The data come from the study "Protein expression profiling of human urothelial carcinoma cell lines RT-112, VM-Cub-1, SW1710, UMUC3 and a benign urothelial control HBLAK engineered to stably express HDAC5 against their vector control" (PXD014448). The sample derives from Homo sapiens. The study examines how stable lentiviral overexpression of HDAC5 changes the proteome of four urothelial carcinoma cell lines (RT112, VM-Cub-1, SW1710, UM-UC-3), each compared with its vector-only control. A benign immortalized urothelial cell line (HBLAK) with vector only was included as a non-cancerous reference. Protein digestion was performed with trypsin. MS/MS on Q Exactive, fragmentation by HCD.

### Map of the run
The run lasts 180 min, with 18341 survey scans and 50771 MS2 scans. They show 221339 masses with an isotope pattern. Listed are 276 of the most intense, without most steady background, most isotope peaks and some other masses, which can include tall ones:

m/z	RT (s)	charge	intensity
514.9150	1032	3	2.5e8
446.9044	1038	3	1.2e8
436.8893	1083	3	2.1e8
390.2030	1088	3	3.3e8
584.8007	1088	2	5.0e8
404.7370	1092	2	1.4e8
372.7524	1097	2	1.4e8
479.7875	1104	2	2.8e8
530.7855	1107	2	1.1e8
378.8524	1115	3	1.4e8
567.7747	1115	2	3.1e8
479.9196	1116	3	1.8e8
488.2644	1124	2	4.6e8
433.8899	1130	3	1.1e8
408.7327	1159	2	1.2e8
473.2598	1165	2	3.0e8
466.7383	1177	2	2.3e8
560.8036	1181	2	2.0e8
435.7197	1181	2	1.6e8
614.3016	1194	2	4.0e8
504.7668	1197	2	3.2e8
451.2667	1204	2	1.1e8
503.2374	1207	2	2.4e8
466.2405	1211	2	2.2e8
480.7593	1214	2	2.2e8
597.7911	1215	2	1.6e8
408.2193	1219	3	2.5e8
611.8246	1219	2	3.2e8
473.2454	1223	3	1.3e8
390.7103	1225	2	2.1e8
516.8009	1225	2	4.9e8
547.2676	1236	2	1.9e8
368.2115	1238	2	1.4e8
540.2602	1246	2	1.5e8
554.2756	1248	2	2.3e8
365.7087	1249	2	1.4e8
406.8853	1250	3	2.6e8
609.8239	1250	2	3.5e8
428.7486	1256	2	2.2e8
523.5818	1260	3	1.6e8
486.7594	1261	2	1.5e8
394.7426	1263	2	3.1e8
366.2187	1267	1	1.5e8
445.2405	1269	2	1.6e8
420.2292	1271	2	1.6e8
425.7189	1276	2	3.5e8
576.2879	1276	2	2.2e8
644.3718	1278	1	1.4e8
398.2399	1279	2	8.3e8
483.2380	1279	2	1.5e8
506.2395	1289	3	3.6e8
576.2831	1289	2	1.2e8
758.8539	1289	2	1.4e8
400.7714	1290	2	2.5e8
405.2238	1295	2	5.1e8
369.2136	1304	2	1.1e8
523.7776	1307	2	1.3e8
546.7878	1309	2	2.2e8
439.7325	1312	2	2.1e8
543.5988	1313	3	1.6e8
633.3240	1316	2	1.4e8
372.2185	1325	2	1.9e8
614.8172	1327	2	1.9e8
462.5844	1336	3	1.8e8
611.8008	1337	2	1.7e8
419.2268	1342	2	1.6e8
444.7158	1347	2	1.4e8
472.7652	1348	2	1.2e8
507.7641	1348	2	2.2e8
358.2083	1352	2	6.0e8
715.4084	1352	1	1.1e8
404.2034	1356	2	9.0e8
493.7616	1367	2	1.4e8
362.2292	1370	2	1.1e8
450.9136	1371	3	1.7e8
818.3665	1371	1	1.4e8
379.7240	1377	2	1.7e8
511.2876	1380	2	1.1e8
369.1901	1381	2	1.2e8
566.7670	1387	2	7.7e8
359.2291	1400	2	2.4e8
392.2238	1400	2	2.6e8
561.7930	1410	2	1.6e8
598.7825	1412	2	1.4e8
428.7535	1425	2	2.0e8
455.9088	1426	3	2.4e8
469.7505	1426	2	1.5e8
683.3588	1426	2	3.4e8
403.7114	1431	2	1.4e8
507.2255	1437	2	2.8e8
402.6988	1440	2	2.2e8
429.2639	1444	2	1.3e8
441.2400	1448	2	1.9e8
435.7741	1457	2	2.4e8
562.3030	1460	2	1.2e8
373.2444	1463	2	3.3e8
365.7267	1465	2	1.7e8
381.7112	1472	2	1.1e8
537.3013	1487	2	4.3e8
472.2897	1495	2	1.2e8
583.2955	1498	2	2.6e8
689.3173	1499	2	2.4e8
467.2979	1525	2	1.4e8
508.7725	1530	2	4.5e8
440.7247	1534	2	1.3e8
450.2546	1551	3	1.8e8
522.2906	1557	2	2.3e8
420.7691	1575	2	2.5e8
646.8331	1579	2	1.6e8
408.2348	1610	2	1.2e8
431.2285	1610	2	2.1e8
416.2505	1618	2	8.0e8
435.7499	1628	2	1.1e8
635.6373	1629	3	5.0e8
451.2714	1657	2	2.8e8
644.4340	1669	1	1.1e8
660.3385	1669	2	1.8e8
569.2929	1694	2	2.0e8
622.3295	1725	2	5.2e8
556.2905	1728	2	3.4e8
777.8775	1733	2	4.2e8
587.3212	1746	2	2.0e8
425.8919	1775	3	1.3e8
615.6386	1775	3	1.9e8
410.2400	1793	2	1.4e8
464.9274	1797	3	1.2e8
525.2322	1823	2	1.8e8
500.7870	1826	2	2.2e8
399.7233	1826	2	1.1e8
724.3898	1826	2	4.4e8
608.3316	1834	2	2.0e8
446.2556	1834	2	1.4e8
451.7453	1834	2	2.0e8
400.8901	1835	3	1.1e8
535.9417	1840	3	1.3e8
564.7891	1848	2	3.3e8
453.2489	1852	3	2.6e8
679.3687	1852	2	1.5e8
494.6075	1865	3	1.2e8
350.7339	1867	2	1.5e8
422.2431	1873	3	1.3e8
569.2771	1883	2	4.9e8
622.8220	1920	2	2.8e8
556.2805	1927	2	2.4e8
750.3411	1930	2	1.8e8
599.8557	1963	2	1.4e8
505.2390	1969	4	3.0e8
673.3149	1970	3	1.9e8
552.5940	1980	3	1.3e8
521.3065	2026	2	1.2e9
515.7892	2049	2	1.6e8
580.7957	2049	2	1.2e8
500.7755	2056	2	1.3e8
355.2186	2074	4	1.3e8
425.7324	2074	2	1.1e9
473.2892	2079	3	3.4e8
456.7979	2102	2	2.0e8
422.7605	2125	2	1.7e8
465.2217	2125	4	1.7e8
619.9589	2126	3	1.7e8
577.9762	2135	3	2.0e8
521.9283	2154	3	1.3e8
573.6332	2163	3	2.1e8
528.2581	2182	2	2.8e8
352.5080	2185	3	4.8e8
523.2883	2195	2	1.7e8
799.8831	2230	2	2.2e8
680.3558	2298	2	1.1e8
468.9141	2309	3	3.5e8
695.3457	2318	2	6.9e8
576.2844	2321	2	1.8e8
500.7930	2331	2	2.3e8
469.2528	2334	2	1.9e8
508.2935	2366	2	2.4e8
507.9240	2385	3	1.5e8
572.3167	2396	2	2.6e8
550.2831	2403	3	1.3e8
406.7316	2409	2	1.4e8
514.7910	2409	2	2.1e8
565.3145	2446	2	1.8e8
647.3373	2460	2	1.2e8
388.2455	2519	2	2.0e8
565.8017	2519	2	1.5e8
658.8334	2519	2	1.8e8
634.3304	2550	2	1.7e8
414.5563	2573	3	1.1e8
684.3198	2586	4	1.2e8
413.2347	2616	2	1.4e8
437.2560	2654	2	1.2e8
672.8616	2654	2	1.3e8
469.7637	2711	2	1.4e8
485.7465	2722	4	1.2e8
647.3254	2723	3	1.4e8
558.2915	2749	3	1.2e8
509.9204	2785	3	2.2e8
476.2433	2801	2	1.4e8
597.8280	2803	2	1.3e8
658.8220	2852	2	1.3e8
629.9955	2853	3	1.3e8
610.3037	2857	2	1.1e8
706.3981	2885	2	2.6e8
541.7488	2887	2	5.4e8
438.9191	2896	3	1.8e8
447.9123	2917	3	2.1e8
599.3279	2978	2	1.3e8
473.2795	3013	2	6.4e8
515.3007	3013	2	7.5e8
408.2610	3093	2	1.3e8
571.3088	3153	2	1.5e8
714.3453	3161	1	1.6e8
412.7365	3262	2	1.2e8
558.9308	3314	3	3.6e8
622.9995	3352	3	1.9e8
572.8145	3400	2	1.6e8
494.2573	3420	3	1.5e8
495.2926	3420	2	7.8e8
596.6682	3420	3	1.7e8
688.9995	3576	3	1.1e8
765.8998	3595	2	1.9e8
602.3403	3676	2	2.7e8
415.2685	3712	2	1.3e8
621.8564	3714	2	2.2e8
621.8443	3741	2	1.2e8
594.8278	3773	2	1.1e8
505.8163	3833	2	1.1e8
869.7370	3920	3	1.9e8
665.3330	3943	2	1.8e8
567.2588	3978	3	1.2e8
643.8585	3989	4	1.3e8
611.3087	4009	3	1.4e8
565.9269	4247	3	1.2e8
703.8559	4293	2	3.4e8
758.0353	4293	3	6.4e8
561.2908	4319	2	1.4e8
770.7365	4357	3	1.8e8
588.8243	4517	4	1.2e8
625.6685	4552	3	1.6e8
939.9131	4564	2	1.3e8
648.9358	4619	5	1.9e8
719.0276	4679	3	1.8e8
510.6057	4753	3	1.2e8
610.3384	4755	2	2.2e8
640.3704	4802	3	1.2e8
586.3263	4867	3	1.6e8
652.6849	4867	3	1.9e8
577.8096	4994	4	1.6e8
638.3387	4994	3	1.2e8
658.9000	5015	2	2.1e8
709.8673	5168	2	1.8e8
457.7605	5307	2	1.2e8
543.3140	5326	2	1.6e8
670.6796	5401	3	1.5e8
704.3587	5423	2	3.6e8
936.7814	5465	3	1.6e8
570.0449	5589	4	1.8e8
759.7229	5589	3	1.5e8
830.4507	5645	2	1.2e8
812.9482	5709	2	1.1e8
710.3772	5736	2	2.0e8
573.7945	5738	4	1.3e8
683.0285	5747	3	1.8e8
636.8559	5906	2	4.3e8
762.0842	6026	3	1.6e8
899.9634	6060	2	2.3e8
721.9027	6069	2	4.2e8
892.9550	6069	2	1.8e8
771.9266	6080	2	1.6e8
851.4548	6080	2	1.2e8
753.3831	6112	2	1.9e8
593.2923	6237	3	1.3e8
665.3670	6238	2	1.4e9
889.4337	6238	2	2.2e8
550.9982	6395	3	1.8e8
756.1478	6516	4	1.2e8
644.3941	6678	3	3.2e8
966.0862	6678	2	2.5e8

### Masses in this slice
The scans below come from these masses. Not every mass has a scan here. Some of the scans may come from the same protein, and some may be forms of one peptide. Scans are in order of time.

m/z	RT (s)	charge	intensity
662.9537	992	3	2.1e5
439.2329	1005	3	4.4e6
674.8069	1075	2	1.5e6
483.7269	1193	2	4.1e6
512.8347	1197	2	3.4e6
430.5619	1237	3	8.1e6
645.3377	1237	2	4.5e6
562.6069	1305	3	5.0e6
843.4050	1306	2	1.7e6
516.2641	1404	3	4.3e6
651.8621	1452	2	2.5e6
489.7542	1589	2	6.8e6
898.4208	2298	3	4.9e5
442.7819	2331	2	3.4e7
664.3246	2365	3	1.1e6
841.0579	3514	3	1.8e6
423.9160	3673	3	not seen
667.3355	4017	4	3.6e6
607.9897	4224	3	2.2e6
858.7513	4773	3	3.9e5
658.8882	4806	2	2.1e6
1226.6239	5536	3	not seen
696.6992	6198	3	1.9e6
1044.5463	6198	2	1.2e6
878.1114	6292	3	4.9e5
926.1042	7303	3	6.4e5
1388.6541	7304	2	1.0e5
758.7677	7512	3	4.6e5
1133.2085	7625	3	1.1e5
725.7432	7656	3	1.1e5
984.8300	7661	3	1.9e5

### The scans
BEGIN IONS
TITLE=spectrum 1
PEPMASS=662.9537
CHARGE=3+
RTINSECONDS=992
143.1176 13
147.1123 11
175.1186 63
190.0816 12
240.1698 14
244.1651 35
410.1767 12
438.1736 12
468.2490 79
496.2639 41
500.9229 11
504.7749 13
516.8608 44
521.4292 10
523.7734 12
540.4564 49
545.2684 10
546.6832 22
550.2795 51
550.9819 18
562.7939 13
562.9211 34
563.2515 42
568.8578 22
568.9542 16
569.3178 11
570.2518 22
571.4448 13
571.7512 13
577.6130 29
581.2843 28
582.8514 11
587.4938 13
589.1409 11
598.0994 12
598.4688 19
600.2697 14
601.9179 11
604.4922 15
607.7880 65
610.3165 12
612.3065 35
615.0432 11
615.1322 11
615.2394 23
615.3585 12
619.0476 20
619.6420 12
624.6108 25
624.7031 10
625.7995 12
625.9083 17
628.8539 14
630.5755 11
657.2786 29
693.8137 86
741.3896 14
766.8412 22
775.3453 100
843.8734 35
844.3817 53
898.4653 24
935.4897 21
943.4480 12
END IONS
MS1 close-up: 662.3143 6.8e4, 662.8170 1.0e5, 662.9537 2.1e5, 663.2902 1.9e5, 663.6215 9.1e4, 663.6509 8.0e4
Call: DGQHYGDDRHGHGGPPER [probable, 90%]
Source protein: Scaffold attachment factor B2 (SAFB2, Q14151)
Ions assigned:
- y1, 175.1186
- a4, 410.1767
- b4, 438.1736
- y10++, 550.2795
- y15+++, 562.9211
- y15+++ M+1, 563.2515
- y11++, 607.7880
- y6, 612.3065
- y17+++, 624.6108
- precursor-NH3+++, 657.2786
- y13++, 693.8137
- y14-NH3++, 766.8412
- y14++, 775.3453
- y15++, 843.8734
- y15++ M+1, 844.3817
- y9, 943.4480

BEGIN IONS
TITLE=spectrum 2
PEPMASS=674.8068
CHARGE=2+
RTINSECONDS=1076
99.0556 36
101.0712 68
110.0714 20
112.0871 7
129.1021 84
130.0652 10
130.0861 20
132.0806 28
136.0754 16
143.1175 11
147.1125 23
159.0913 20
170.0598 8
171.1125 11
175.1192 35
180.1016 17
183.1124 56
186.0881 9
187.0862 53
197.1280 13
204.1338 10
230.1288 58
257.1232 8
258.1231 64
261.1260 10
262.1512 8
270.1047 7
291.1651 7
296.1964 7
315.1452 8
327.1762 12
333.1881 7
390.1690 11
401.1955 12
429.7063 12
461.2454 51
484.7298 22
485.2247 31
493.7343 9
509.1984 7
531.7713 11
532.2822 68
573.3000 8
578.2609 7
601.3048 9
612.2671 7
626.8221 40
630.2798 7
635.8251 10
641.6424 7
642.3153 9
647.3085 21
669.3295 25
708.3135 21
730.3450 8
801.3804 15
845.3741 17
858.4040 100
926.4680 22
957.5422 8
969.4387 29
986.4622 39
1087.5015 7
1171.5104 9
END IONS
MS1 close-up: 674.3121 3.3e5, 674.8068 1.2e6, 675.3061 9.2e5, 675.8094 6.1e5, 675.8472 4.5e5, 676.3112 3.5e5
Call: (+57.02)-AWQGAMDAGAASR [outside chance, 35%] / AWQGAM(+57.02)DAGAASR [outside chance, 20%]
The doubt is over which residue is modified.
Source protein: Scaffold attachment factor B2 (SAFB2, Q14151), if the peptide is right
Ions assigned for the leading candidate:
- a1, 101.0712
- immonium R-NH3, 112.0871
- immonium W, 159.0913
- y1, 175.1192
- internal QGA, 257.1232
- y2, 262.1512
- b2, 315.1452
- y3, 333.1881
- y5, 461.2454
- y6, 532.2822
- y7-NH3, 630.2798
- y7, 647.3085

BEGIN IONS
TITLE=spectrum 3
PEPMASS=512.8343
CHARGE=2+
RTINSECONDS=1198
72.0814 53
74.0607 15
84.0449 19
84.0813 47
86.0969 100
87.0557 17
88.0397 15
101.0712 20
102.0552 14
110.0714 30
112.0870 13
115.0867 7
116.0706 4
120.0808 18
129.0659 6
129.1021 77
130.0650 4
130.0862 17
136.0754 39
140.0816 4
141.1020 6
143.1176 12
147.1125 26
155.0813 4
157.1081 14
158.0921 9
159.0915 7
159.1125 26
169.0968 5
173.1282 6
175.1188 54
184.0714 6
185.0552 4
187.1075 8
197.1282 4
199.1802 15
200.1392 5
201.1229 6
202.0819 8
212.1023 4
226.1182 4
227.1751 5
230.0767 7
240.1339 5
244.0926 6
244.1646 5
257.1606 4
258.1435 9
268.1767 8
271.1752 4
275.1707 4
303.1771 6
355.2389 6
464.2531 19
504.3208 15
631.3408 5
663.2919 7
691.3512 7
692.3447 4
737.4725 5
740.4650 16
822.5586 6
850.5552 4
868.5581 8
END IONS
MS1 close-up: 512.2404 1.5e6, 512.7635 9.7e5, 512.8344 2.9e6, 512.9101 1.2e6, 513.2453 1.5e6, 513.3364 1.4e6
Call: RKPELILR [secure, 98%]
Source protein: Cytochrome P450 4F11 (CYP4F11, Q9HBI6) (or a close relative)
Ions assigned:
- immonium E-H2O, 84.0449
- immonium K-NH3, 84.0813
- immonium L/I, 86.0969
- immonium E, 102.0552
- immonium R-NH3, 112.0870
- y1-H2O, 157.1081
- y1-NH3, 158.0921
- y1, 175.1188
- b2-NH3, 268.1767
- y2-NH3, 271.1752
- precursor-NH3++, 504.3208
- b6, 737.4725
- y6, 740.4650
- a7, 822.5586
- b7, 850.5552
- y7, 868.5581

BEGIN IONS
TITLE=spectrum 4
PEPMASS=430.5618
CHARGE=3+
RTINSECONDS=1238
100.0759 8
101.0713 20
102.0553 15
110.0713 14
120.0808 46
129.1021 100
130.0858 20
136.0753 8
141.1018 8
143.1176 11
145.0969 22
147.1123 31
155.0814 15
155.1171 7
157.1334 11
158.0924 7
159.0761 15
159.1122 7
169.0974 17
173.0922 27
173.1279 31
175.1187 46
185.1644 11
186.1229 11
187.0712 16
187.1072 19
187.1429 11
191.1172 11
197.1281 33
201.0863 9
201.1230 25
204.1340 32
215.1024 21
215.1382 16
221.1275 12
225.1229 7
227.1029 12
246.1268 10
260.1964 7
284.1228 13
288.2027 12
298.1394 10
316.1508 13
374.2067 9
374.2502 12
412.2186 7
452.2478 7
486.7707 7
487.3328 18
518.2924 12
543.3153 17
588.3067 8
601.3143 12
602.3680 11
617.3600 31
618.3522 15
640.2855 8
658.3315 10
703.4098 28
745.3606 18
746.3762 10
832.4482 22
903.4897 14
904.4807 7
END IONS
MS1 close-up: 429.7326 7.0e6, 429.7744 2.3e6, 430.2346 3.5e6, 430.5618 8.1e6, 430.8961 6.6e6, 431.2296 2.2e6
Call: VDATAETDLAKR [secure, 98%]
Source protein: Protein disulfide-isomerase A4 (PDIA4, P13667)
Ions assigned:
- immonium E, 102.0553
- y1-NH3, 158.0924
- y1, 175.1187
- a2, 187.1072
- b2, 215.1024
- y3, 374.2502
- y8++, 452.2478
- y4, 487.3328
- y6, 703.4098
- y7, 832.4482
- y8, 903.4897

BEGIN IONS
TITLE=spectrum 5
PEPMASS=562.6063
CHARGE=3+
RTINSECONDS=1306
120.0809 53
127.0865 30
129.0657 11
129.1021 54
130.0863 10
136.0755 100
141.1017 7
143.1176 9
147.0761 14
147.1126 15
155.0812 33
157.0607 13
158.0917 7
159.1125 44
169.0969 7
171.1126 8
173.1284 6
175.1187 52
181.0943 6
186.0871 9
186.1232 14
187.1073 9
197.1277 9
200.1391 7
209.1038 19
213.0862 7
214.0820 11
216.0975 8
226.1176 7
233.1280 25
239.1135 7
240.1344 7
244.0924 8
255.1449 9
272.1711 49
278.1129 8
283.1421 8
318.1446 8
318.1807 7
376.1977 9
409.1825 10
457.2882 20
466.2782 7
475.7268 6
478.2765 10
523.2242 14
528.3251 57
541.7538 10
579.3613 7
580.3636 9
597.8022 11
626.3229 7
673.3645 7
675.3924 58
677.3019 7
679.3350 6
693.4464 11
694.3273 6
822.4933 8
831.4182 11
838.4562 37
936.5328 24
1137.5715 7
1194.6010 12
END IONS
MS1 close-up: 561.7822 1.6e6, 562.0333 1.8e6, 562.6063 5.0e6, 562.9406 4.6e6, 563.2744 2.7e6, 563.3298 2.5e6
Call: SSGPYGGGGQYFAK(+57.02)PR [probable, 90%]
Source protein: Heterogeneous nuclear ribonucleoprotein A1 (HNRNPA1, P09651)
Ions assigned:
- immonium F, 120.0809
- internal GP-CO, 127.0865
- immonium Y, 136.0755
- a2, 147.0761
- internal GP, 155.0812
- b2-H2O, 157.0607
- y1-NH3, 158.0917
- y1, 175.1187
- internal GQ, 186.0871
- b3-H2O, 214.0820
- y2-NH3, 255.1449
- y2, 272.1711
- internal YGG, 278.1129
- internal GPY, 318.1446
- y3, 457.2882
- y4, 528.3251
- y11++, 597.8022
- y5, 675.3924
- y12++, 679.3350
- y6, 838.4562
- y10, 1137.5715
- y11, 1194.6010

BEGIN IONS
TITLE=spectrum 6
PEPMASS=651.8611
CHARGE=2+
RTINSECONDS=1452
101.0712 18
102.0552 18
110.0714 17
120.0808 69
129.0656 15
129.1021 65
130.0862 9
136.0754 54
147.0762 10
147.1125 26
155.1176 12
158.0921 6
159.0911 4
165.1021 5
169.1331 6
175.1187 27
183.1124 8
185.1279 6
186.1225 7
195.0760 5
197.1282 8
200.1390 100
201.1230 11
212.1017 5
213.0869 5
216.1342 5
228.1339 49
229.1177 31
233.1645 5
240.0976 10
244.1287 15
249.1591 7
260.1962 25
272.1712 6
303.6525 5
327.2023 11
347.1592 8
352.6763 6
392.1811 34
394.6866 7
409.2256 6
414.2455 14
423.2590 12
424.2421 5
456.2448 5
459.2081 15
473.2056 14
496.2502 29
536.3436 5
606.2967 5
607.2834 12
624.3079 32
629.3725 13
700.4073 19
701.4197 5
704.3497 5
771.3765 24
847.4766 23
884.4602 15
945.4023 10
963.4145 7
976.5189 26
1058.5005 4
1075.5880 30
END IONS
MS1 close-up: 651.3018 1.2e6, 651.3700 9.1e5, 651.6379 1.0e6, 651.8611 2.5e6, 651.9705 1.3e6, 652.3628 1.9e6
Call: (+57.02)-GIVEFASKPAAR [uncertain, 55%]
Source protein: Splicing factor, proline- and glutamine-rich (SFPQ, P23246), if the peptide is right
Ions assigned:
- immonium E, 102.0552
- immonium F, 120.0808
- y1-NH3, 158.0921
- y1, 175.1187
- a2, 200.1390
- b2, 228.1339
- b3, 327.2023
- y4, 414.2455
- y8++, 424.2421
- b4, 456.2448
- y6, 629.3725
- y7, 700.4073
- y8, 847.4766
- y9, 976.5189
- y10, 1075.5880

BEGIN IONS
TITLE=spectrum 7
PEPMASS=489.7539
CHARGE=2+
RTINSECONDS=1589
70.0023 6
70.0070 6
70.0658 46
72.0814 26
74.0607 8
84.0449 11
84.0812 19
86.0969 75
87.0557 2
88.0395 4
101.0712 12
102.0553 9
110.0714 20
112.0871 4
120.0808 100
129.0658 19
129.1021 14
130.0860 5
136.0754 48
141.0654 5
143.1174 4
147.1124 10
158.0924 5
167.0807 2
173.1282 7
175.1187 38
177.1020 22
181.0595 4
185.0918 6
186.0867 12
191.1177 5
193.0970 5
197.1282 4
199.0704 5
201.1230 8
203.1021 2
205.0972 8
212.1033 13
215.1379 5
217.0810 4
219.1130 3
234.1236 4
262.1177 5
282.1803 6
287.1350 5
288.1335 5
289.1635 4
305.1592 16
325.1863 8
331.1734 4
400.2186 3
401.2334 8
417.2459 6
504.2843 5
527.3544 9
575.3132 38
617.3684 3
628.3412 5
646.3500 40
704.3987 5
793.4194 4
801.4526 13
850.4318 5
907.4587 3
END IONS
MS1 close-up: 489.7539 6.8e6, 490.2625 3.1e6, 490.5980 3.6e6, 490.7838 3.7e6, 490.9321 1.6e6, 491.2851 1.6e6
Call: AGGFASALER [secure, 99%]
Source protein: Small ribosomal subunit protein bS1m (MRPS28, Q9Y2Q9)
Ions assigned:
- immonium E-H2O, 84.0449
- immonium L/I, 86.0969
- a2, 101.0712
- immonium E, 102.0553
- immonium R-NH3, 112.0871
- immonium F, 120.0808
- b2, 129.0658
- a3, 158.0924
- y1, 175.1187
- internal GF-CO, 177.1020
- b3, 186.0867
- internal FA-CO, 191.1177
- internal GF, 205.0972
- internal FA, 219.1130
- internal GGF, 262.1177
- y2-NH3, 287.1350
- y3-NH3, 400.2186
- y3, 417.2459
- y5, 575.3132
- y6-H2O, 628.3412
- y6, 646.3500
- y7, 793.4194
- y8, 850.4318
- y9, 907.4587

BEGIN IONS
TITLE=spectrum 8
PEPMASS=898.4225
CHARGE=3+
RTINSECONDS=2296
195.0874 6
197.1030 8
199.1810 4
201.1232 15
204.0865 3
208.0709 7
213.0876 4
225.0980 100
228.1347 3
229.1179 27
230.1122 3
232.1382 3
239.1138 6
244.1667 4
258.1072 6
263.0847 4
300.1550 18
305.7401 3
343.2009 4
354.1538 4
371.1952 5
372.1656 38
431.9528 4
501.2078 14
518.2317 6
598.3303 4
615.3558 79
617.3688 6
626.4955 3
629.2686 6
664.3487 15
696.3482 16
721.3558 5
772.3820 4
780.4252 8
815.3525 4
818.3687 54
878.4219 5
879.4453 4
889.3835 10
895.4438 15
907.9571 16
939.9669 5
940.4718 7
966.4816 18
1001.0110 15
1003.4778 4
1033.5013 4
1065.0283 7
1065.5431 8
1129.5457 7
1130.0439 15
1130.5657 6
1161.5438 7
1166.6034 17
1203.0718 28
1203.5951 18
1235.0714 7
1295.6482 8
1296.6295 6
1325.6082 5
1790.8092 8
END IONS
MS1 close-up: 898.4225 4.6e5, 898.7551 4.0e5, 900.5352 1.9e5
Call: SHFEQWGTLTDC(+57.02)VVM(+15.99)RDPNTKR [probable, 90%]
Source protein: Heterogeneous nuclear ribonucleoprotein A1 (HNRNPA1, P09651) (or a close relative)
Ions assigned:
- a2, 197.1030
- b2, 225.0980
- b3-H2O, 354.1538
- b3, 372.1656
- b4, 501.2078
- y5-NH3, 598.3303
- y5, 615.3558
- b5, 629.2686
- y11-CH4SO++, 664.3487
- y11++, 696.3482
- b6, 815.3525
- y16-CH4SO++, 907.9571
- y16++, 939.9669
- y16++ M+1, 940.4718
- y8, 1033.5013
- y19-CH4SO++, 1129.5457
- y19-CH4SO++ M+1, 1130.0439
- y19++, 1161.5438
- y20++, 1235.0714

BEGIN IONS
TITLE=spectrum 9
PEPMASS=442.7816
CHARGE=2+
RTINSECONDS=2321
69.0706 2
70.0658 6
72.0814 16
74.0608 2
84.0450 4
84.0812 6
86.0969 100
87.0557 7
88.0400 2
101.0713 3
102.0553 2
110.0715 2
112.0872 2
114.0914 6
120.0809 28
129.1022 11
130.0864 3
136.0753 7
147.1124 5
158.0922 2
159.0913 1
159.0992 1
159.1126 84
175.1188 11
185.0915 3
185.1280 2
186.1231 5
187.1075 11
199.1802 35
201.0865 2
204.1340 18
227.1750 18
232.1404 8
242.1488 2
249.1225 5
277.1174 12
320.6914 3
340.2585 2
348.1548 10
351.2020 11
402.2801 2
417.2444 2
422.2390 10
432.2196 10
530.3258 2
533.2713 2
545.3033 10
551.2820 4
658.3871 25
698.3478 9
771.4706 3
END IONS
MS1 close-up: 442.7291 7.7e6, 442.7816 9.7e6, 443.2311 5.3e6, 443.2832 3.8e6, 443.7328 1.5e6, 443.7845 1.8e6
Call: IILLAEGR [secure, 99%]
Source protein: Adenosylhomocysteinase (AHCY, P23526)
Ions assigned:
- immonium E-H2O, 84.0450
- immonium L/I, 86.0969
- immonium E, 102.0553
- immonium R-NH3, 112.0872
- y1-NH3, 158.0922
- y1, 175.1188
- internal LA, 185.1280
- a2, 199.1802
- internal AE, 201.0865
- b2, 227.1750
- y2, 232.1404
- y6-H2O++, 320.6914
- b3, 340.2585
- y4, 432.2196
- y5, 545.3033
- y6, 658.3871
- y7, 771.4706
Probable co-eluting peptide: SVFEAFGK, charge 2, m/z 442.73; its peaks: y1 147.1124, b2 187.1075, y2 204.1340, y3 351.2020, y4 422.2390, y5 551.2820, y6 698.3478

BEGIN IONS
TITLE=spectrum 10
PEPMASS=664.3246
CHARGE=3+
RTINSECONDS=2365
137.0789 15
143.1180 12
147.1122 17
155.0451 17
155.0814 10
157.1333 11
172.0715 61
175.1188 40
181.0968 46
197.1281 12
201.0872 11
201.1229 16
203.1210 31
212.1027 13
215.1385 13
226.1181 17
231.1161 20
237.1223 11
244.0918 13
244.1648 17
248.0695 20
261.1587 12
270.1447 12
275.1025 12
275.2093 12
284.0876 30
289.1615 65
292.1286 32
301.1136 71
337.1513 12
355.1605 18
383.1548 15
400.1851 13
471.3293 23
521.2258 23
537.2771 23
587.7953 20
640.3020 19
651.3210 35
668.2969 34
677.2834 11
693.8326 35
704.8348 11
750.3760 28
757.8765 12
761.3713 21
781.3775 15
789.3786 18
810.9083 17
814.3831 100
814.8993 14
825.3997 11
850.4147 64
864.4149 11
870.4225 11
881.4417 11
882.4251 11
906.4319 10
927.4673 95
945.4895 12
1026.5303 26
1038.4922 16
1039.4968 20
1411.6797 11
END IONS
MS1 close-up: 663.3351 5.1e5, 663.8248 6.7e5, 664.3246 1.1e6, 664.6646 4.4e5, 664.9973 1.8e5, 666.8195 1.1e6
Call: YQAEIPDRLVEGESDNR [probable, 90%]
Source protein: Metastasis-associated protein MTA2 (MTA2, O94776)
Ions assigned:
- y1, 175.1188
- b2-NH3, 275.1025
- y2, 289.1615
- b2, 292.1286
- y10++, 587.7953
- y6, 677.2834
- y12++, 693.8326
- y13++, 750.3760
- y14++, 814.8993
- y15++, 850.4147
Probable co-eluting peptide: RGFC(+57.02)FITYTDEEPVKK, charge 3, m/z 664.00; its peaks: y1 147.1122, y2 275.2093, y4 471.3293, b4 521.2258, b5 668.2969, b6 781.3775, b7 882.4251, y8 945.4895

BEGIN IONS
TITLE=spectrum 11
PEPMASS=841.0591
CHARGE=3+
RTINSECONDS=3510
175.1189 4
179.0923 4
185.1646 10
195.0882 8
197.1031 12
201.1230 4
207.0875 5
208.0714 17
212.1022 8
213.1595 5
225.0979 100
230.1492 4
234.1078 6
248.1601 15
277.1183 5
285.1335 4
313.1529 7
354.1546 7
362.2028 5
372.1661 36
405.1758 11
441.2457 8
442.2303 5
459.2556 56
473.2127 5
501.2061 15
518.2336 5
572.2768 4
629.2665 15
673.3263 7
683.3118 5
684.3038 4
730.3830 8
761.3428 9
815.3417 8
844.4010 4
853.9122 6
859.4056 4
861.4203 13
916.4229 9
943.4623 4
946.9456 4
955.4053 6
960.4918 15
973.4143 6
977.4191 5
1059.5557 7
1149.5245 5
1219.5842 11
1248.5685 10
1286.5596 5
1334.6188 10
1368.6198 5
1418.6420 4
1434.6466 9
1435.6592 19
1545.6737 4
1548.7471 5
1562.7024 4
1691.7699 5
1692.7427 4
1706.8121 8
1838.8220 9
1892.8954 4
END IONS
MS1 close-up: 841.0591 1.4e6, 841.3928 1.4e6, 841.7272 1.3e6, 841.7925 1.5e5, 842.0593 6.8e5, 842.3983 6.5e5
Against scan 8, this peptide measures about 172.09 Da lighter. The peaks in common include scan 8's b2, b3, b4, b5 and b6. Shifted by that mass, divided by the ion's charge: scan 8's y8 to 861.4203 (y7 here), y16++ to 853.9122 (y15++ here).
Call: SHFEQWGTLTDC(+57.02)VVMRDPNTK [secure, 99%]
Source protein: Heterogeneous nuclear ribonucleoprotein A1 (HNRNPA1, P09651) (or a close relative)
Ions assigned:
- a2, 197.1031
- b2-H2O, 207.0875
- internal PN, 212.1022
- b2, 225.0979
- y2-H2O, 230.1492
- y2, 248.1601
- internal FE, 277.1183
- internal HF, 285.1335
- internal PNT, 313.1529
- b3-H2O, 354.1546
- y3, 362.2028
- b3, 372.1661
- internal FEQ, 405.1758
- y4-H2O, 441.2457
- y4-NH3, 442.2303
- y4, 459.2556
- a4, 473.2127
- b4, 501.2061
- b5, 629.2665
- y6, 730.3830
- b6, 815.3417
- y7-NH3, 844.4010
- y15++, 853.9122
- y7, 861.4203
- y8-NH3, 943.4623
- y16++, 946.9456
- b8-H2O, 955.4053
- y8, 960.4918
- b8, 973.4143
- y9, 1059.5557
- y10, 1219.5842
- y11, 1334.6188
- y12-NH3, 1418.6420
- y12, 1435.6592
- y13, 1548.7471
- y15, 1706.8121
- y16, 1892.8954

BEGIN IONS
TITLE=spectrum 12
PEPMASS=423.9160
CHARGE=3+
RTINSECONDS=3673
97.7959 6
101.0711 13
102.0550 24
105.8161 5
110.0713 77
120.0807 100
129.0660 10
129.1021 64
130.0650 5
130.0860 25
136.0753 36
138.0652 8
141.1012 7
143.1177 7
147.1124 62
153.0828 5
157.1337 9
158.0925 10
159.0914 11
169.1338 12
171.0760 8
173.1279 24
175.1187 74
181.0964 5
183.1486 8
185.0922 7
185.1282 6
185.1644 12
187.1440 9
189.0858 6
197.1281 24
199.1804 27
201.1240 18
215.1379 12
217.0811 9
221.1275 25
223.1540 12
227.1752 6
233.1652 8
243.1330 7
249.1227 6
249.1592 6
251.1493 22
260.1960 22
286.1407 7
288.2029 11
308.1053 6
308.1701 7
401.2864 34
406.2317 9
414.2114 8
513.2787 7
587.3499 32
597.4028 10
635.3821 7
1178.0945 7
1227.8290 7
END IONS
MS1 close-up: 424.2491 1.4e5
Call: HLYVAVGELLR [secure, 99%]
Source protein: General transcription factor IIH subunit 1 (GTF2H1, P32780)
Ions assigned:
- immonium E, 102.0550
- immonium H, 110.0713
- immonium Y, 136.0753
- y1-NH3, 158.0925
- y1, 175.1187
- a2, 223.1540
- b2, 251.1493
- internal VGE, 286.1407
- y2, 288.2029
- y3, 401.2864
- b3, 414.2114
- b4, 513.2787
- y5, 587.3499

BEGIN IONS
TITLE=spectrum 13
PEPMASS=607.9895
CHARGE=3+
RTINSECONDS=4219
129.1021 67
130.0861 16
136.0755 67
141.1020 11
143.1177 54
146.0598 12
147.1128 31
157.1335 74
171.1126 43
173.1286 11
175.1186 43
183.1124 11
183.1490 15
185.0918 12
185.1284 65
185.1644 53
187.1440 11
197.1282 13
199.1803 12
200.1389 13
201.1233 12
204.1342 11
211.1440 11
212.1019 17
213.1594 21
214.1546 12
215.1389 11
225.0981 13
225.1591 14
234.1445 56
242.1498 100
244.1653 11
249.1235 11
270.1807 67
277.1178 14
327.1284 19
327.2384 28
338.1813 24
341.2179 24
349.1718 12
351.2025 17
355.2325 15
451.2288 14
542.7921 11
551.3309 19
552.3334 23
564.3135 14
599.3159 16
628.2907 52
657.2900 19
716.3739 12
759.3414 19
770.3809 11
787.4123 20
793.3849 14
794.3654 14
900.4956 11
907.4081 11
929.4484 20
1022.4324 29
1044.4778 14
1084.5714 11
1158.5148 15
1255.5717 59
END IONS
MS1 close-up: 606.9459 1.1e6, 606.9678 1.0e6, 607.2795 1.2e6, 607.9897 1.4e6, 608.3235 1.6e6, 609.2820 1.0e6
Call: LAGIVIPNDGLC(+57.02)HLDSK [secure, 99%]
Source protein: Integrin beta-6 (ITGB6, P18564)
Ions assigned:
- y1-H2O, 129.1021
- y1-NH3, 130.0861
- y1, 147.1128
- a2, 157.1335
- b2, 185.1284
- a3, 214.1546
- y2, 234.1445
- b3, 242.1498
- internal GIV, 270.1807
- internal PND, 327.1284
- a4, 327.2384
- internal AGIV, 341.2179
- y3, 349.1718
- b4, 355.2325
- y5, 599.3159
- y11++, 628.2907
- y6, 759.3414
- y8, 929.4484
- y9, 1044.4778
- y10, 1158.5148
- y11, 1255.5717

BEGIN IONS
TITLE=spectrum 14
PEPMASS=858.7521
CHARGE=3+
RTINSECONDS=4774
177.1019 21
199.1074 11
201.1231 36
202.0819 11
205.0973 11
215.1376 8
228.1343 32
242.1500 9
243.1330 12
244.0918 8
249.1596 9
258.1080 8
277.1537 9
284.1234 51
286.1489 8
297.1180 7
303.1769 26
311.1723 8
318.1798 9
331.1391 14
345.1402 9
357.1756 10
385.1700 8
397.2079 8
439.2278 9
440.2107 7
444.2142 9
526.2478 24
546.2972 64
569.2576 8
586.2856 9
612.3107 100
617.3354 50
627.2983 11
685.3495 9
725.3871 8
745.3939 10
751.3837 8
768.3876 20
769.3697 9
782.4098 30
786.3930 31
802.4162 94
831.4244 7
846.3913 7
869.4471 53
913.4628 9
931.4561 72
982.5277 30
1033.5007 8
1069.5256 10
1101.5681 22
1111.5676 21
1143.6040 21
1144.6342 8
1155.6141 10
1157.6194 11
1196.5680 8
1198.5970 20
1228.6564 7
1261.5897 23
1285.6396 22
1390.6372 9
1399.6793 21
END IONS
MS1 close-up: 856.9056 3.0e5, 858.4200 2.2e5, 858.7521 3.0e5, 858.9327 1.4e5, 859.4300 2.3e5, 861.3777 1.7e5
Call: QLSQEVTPADLEC(+57.02)GLEGQAGSVQR isolated at M+2 [secure, 99%]
Source protein: Uncharacterized protein KIAA1671 (KIAA1671, Q9BY89)
Ions assigned:
- internal TP, 199.1074
- internal LS, 201.1231
- internal LE-CO, 215.1376
- internal VQ, 228.1343
- b2, 242.1500
- internal LE, 243.1330
- internal QE, 258.1080
- internal PAD, 284.1234
- y2-NH3, 286.1489
- y2, 303.1769
- b3-H2O, 311.1723
- internal SQE, 345.1402
- internal QEV, 357.1756
- internal TPAD, 385.1700
- internal PADL, 397.2079
- b4-H2O, 439.2278
- b4-NH3, 440.2107
- internal PADLE, 526.2478
- y5, 546.2972
- b5-NH3, 569.2576
- b5, 586.2856
- y6, 617.3354
- b6, 685.3495
- y7, 745.3939
- b7-H2O, 768.3876
- b7-NH3, 769.3697
- b7, 786.3930
- y8, 802.4162
- y9, 931.4561
- b10, 1069.5256
- y11, 1101.5681
- y12, 1261.5897
- y13, 1390.6372

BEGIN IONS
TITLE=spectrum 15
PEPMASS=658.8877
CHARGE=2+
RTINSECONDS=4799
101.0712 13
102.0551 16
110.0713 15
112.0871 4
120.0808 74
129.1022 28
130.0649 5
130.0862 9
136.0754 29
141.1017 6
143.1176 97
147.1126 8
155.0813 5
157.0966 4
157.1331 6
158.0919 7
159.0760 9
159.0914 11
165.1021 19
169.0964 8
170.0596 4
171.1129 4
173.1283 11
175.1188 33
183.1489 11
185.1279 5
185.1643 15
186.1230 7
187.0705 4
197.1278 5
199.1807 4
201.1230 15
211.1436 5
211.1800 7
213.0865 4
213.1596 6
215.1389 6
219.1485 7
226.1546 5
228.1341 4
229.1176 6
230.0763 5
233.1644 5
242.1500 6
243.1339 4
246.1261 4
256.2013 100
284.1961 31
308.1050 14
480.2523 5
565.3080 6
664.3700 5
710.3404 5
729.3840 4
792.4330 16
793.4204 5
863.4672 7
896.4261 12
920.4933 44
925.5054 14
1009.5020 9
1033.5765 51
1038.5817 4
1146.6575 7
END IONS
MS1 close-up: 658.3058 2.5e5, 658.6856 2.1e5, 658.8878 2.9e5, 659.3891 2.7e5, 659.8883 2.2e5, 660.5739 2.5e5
Call: (+57.02)-LLLGAGAVAYGVR [probable, 85%]
Source protein: Prohibitin-2 (PHB2, Q99623)
Ions assigned:
- immonium R-NH3, 112.0871
- internal GV-CO, 129.1022
- immonium Y, 136.0754
- a1, 143.1176
- internal GV, 157.0966
- y1-NH3, 158.0919
- b1, 171.1129
- y1, 175.1188
- internal GAV, 228.1341
- internal LGA, 242.1500
- a2, 256.2013
- b2, 284.1961
- y5, 565.3080
- y6, 664.3700
- y8, 792.4330
- y9, 863.4672
- y10, 920.4933
- y11, 1033.5765
- y12, 1146.6575

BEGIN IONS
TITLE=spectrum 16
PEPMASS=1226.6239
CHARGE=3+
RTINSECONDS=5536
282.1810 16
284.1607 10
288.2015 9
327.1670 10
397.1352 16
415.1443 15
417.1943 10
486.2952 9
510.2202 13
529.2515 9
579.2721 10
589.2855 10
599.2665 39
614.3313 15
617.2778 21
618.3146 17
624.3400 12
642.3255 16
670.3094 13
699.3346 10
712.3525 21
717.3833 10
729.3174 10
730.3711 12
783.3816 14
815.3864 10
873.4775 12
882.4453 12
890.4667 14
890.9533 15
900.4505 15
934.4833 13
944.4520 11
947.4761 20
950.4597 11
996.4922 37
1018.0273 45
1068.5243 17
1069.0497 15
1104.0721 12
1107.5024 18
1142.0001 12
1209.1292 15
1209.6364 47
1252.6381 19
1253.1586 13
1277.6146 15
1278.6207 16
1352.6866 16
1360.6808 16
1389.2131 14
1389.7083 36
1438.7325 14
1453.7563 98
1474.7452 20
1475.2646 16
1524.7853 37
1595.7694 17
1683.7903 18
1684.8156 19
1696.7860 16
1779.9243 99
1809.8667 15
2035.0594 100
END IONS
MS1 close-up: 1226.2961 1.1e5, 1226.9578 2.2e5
Call: EDSTLALAVGSESPLATPASPSAAPEPEKGVVSVQER isolated at M+1 [probable, 90%]
Source protein: Uncharacterized protein KIAA1671 (KIAA1671, Q9BY89)
Ions assigned:
- internal PLA, 282.1810
- internal PSAA, 327.1670
- b4-H2O, 415.1443
- internal DSTL, 417.1943
- a6, 589.2855
- b6-H2O, 599.2665
- y11++, 614.3313
- b6, 617.2778
- y5, 618.3146
- b7-H2O, 712.3525
- y6, 717.3833
- b7, 730.3711
- b8-H2O, 783.3816
- y8, 873.4775
- b9-H2O, 882.4453
- y17++, 890.4667
- b9, 900.4505
- y20++, 1018.0273
- y22++, 1104.0721
- y24++, 1209.1292
- y11-H2O, 1209.6364
- y25++, 1252.6381
- y27++, 1360.6808
- y28++, 1389.2131
- y28++ M+1, 1389.7083
- y29++, 1438.7325
- y13, 1453.7563
- y14, 1524.7853
- y17, 1779.9243
- y20, 2035.0594

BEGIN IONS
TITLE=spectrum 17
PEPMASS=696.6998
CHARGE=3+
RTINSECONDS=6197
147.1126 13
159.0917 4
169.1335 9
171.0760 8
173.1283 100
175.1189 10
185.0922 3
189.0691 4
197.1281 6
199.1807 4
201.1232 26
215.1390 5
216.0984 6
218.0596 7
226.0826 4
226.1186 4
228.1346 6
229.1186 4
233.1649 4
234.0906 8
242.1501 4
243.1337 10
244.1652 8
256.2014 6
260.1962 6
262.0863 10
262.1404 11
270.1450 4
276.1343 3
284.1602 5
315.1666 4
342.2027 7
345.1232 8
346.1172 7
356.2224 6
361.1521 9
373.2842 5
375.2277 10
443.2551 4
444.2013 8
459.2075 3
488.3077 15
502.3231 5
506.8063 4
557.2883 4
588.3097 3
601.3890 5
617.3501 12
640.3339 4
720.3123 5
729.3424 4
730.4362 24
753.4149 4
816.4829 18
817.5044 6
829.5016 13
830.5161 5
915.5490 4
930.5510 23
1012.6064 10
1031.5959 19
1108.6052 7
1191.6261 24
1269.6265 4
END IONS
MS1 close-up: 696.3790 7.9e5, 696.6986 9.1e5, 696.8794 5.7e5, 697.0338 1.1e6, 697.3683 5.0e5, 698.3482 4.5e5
Call: GC(+57.02)QLNFIENPVSQVEILK [secure, 99%]
Source protein: Integrin beta-6 (ITGB6, P18564)
Ions assigned:
- y1, 147.1126
- b2, 218.0596
- y2, 260.1962
- b3, 346.1172
- y6-H2O++, 356.2224
- y3, 373.2842
- b4, 459.2075
- y4, 502.3231
- y9++, 506.8063
- y5, 601.3890
- b6, 720.3123
- y7, 816.4829
- y8, 915.5490
- y9, 1012.6064

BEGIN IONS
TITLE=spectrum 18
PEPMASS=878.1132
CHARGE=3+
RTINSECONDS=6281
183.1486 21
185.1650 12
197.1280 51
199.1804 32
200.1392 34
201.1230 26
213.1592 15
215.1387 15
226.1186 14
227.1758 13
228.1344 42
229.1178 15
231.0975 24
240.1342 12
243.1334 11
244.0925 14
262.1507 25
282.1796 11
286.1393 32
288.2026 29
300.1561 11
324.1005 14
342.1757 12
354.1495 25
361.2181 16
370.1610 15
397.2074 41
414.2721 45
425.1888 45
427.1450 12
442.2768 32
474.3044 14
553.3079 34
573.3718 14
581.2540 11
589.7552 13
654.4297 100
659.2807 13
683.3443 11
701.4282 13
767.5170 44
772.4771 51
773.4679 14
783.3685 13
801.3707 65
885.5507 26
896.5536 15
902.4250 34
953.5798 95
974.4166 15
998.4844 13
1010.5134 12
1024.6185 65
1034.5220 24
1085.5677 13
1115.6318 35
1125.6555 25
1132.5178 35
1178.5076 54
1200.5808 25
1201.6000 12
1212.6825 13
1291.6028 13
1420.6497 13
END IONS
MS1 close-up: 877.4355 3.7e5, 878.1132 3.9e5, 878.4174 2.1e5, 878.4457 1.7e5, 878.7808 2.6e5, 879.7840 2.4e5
Call: TFSH(+57.02)ELSDFGLESTAGEIPVVAIR [uncertain, 55%] / (+57.02)-TFSHELSDFGLESTAGEIPVVAIR [outside chance, 10%]
The doubt is over which residue is modified.
Source protein: Protein disulfide-isomerase A3 (PDIA3, P30101), if the peptide is right
Ions assigned for the leading candidate:
- y2, 288.2026
- internal GLE, 300.1561
- internal GEIP, 397.2074
- b10++, 589.7552
- y6, 654.4297
- b5, 659.2807
- y7, 767.5170
- y8, 896.5536
- y9, 953.5798
- b8, 974.4166
- y10, 1024.6185
- y11, 1125.6555
- b10, 1178.5076
- y12, 1212.6825
- b11, 1291.6028
- b12, 1420.6497

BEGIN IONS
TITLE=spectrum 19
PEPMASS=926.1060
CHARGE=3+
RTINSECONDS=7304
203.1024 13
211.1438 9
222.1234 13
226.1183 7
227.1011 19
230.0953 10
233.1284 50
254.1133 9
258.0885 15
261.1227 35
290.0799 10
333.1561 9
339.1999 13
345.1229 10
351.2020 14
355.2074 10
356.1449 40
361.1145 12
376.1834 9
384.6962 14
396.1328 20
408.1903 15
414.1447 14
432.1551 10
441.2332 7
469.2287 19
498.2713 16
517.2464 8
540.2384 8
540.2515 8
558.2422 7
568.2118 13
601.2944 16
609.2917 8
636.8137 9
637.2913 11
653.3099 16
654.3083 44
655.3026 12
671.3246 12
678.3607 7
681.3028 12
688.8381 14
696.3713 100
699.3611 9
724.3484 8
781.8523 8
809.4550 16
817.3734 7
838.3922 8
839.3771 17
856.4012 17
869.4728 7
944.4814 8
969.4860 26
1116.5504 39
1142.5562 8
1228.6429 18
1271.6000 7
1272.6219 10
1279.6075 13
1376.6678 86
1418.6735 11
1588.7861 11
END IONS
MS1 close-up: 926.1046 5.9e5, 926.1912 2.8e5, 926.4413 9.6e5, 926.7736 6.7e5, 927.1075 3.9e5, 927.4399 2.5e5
Call: TTPEEIANPC(+57.02)SSIPYFC(+57.02)LPTFGFK [secure, 99%]
Source protein: Integrin beta-6 (ITGB6, P18564)
Ions assigned:
- b2, 203.1024
- internal IP, 211.1438
- internal PE, 227.1011
- internal PC(+57.02)-CO, 230.0953
- internal PY-CO, 233.1284
- internal PC(+57.02), 258.0885
- internal PY, 261.1227
- internal PC(+57.02)S, 345.1229
- y3, 351.2020
- internal PEE, 356.1449
- internal PYF, 408.1903
- internal PC(+57.02)SS, 432.1551
- internal PEEI, 469.2287
- y4, 498.2713
- b5, 558.2422
- b6-H2O, 653.3099
- internal PEEIAN, 654.3083
- b6, 671.3246
- y6-H2O, 678.3607
- internal PYFC(+57.02)L, 681.3028
- y11++, 688.8381
- y6, 696.3713
- b7-H2O, 724.3484
- y7, 809.4550
- b8-H2O, 838.3922
- b8-NH3, 839.3771
- b8, 856.4012
- y8, 969.4860
- y9, 1116.5504
- y10, 1279.6075
- y11, 1376.6678

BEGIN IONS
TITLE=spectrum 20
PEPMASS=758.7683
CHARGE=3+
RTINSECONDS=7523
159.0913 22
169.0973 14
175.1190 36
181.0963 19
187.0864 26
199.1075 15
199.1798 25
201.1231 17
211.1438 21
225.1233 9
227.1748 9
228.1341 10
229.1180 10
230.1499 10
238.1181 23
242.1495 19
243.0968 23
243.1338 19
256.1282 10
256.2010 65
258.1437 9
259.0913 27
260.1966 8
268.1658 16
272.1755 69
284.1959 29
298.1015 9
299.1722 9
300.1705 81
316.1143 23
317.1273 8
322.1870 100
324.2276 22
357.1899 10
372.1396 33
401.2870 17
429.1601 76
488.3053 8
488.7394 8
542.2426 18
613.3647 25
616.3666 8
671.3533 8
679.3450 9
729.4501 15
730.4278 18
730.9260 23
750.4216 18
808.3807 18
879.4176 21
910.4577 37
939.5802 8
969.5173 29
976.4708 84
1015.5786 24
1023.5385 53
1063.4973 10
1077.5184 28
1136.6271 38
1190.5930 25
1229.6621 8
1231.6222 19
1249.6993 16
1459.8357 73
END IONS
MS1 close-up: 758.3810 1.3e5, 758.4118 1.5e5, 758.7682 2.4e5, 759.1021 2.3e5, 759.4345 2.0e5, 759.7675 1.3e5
Call: LWLGPTFPLLILC(+57.02)HPDIIR [secure, 99%]
Source protein: Cytochrome P450 4F11 (CYP4F11, Q9HBI6)
Ions assigned:
- immonium W, 159.0913
- y1, 175.1190
- internal GPT-H2O, 238.1181
- internal GPT, 256.1282
- internal LGP, 268.1658
- a2, 272.1755
- b2, 300.1705
- internal PLL, 324.2276
- internal WLG, 357.1899
- y3, 401.2870
- y5, 613.3647
- y12++, 730.4278
- y12++ M+1, 730.9260
- y6, 750.4216
- y7, 910.4577
- y8, 1023.5385
- y9, 1136.6271
- y10, 1249.6993
- y12, 1459.8357

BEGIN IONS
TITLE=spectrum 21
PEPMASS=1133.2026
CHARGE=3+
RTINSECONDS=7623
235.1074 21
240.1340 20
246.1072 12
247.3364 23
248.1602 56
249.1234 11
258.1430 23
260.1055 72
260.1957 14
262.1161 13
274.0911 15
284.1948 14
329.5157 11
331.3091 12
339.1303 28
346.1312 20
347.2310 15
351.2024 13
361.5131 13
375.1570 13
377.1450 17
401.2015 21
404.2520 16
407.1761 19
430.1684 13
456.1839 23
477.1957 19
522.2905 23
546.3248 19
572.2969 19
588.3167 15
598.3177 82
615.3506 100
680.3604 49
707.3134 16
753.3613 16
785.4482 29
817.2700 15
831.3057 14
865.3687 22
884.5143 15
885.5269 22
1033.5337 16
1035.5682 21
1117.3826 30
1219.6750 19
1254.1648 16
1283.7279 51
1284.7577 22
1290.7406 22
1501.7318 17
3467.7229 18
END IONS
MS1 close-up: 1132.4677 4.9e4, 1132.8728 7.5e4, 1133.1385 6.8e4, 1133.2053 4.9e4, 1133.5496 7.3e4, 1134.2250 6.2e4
Call: C(+57.02)VFSFESN(+0.98)C(+57.02)QEKPSEYIAAILELSAFVEK isolated at M+1 [uncertain, 60%] / C(+57.02)VFSFESNC(+57.02)Q(+0.98)EKPSEYIAAILELSAFVEK isolated at M+1 [outside chance, 15%] / C(+57.02)VFSFESNC(+57.02)QEKPSEYIAAILELSAFVEK isolated at M+2 [outside chance, 10%]
Deamidation and a 13C precursor both add about 1 Da.
Source protein: Cytochrome P450 4F11 (CYP4F11, Q9HBI6)
Ions assigned for the leading candidate:
- y2-H2O, 258.1430
- b2, 260.1055
- internal ELSA, 401.2015
- b3, 407.1761
- internal PSEY, 477.1957
- y4, 522.2905
- y6, 680.3604
- y9, 1035.5682
- y12, 1290.7406

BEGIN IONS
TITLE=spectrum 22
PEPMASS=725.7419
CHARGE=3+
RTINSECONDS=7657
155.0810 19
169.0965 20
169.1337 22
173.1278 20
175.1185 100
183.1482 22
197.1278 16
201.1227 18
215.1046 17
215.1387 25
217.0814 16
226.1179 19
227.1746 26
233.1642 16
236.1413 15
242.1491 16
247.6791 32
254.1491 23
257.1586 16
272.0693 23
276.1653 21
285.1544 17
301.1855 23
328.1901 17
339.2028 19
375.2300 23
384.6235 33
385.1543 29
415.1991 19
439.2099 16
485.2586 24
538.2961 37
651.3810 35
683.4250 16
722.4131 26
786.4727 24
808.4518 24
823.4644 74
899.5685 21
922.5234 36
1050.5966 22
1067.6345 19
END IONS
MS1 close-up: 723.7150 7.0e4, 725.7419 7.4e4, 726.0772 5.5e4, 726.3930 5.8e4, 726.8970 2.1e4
Call: VDLFNGLLGPVQVTALYVTR [secure, 99%]
Source protein: Macrophage-stimulating protein receptor (MST1R, Q04912)
Ions assigned:
- y1, 175.1185
- b2, 215.1046
- internal GPV, 254.1491
- y2, 276.1653
- internal NGL, 285.1544
- b3, 328.1901
- y3, 375.2300
- y4, 538.2961
- y5, 651.3810
- y6, 722.4131
- y7, 823.4644
- y8, 922.5234
- y9, 1050.5966

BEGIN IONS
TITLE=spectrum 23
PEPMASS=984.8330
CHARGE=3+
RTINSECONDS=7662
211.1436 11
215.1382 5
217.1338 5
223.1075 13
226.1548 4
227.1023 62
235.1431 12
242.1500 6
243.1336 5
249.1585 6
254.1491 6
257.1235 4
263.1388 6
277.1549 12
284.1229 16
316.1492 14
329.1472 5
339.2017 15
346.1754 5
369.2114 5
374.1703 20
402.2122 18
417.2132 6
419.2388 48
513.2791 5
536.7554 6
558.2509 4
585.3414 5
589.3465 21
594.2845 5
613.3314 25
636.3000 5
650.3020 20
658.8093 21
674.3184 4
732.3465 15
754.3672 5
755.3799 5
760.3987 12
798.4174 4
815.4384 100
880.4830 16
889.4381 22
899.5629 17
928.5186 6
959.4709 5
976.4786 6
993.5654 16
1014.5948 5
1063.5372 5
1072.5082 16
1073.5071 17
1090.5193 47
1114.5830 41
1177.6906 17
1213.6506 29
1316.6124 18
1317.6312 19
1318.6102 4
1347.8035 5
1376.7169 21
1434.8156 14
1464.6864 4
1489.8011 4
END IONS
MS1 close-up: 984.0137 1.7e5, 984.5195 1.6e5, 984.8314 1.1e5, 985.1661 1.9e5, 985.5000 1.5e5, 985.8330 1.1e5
Call: (+57.02)-VPYPVFESNPEFLYVEGLPEGIPFR [favoured, 70%]
Source protein: General transcription factor II-I (GTF2I, P78347), if the peptide is right
Ions assigned:
- internal LP, 211.1436
- a2, 226.1548
- internal PE, 227.1023
- internal YV-CO, 235.1431
- internal LY-CO, 249.1585
- b2, 254.1491
- internal YV, 263.1388
- internal LY, 277.1549
- internal PEG, 284.1229
- internal PEF, 374.1703
- y3-NH3, 402.2122
- b3, 417.2132
- y3, 419.2388
- a5, 585.3414
- y5, 589.3465
- b5, 613.3314
- b6, 760.3987
- y7-NH3, 798.4174
- y7, 815.4384
- b7, 889.4381
- y8, 928.5186
- b8, 976.4786
- b9-H2O, 1072.5082
- b9-H2O M+1, 1073.5071
- b9, 1090.5193
- y10, 1114.5830
- y11, 1213.6506
- b11, 1316.6124
- y12, 1376.7169
- y13, 1489.8011

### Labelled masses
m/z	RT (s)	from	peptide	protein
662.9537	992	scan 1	DGQHYGDDRHGHGGPPER	SAFB2
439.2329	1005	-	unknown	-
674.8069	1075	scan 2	(+57.02)-AWQGAMDAGAASR (only a guess)	SAFB2, if the peptide is right
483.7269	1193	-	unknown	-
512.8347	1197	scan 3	RKPELILR	CYP4F11 (or a close relative)
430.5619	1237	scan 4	VDATAETDLAKR	PDIA4
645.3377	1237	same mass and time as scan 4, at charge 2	VDATAETDLAKR	PDIA4
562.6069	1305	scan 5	SSGPYGGGGQYFAK(+57.02)PR	HNRNPA1
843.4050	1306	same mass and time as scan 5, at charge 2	SSGPYGGGGQYFAK(+57.02)PR	HNRNPA1
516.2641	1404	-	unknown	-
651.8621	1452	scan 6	(+57.02)-GIVEFASKPAAR (uncertain)	SFPQ, if the peptide is right
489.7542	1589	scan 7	AGGFASALER	MRPS28
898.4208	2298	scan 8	SHFEQWGTLTDC(+57.02)VVM(+15.99)RDPNTKR	HNRNPA1 (or a close relative)
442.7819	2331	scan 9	IILLAEGR	AHCY
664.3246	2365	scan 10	YQAEIPDRLVEGESDNR	MTA2
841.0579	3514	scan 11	SHFEQWGTLTDC(+57.02)VVMRDPNTK	HNRNPA1 (or a close relative)
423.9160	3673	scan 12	HLYVAVGELLR	GTF2H1
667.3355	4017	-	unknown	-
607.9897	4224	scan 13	LAGIVIPNDGLC(+57.02)HLDSK	ITGB6
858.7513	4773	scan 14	QLSQEVTPADLEC(+57.02)GLEGQAGSVQR isolated at M+2	KIAA1671
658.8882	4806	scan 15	(+57.02)-LLLGAGAVAYGVR	PHB2
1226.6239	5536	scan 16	EDSTLALAVGSESPLATPASPSAAPEPEKGVVSVQER isolated at M+1	KIAA1671
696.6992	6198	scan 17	GC(+57.02)QLNFIENPVSQVEILK	ITGB6
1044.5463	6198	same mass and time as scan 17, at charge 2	GC(+57.02)QLNFIENPVSQVEILK	ITGB6
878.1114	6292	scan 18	TFSH(+57.02)ELSDFGLESTAGEIPVVAIR (uncertain)	PDIA3, if the peptide is right
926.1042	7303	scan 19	TTPEEIANPC(+57.02)SSIPYFC(+57.02)LPTFGFK	ITGB6
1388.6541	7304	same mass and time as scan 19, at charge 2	TTPEEIANPC(+57.02)SSIPYFC(+57.02)LPTFGFK	ITGB6
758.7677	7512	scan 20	LWLGPTFPLLILC(+57.02)HPDIIR	CYP4F11
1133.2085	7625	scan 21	C(+57.02)VFSFESN(+0.98)C(+57.02)QEKPSEYIAAILELSAFVEK isolated at M+1 (uncertain)	CYP4F11
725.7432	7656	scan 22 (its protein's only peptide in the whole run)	VDLFNGLLGPVQVTALYVTR	MST1R (rests on one peptide)
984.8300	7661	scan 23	(+57.02)-VPYPVFESNPEFLYVEGLPEGIPFR (uncertain)	GTF2I, if the peptide is right

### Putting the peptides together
- Scans 3, 20 and 21: 3 peptides of Cytochrome P450 4F11 (CYP4F11, Q9HBI6). These scans cover residues 90-108, 206-234 and 500-507 of its 524 residues. 1 of the peptides could also come from a close relative.
- Scans 5, 8 and 11: 3 peptides of Heterogeneous nuclear ribonucleoprotein A1 (HNRNPA1, P09651). These scans cover residues 32-53 and 337-352 of its 372 residues. 2 of the peptides could also come from a close relative.
- Scans 13, 17 and 19: 3 peptides of Integrin beta-6 (ITGB6, P18564). These scans cover residues 69-86, 188-211 and 282-298 of its 788 residues.
- Scans 14 and 16: 2 peptides of Uncharacterized protein KIAA1671 (KIAA1671, Q9BY89). These scans cover residues 446-482 and 772-795 of its 1806 residues.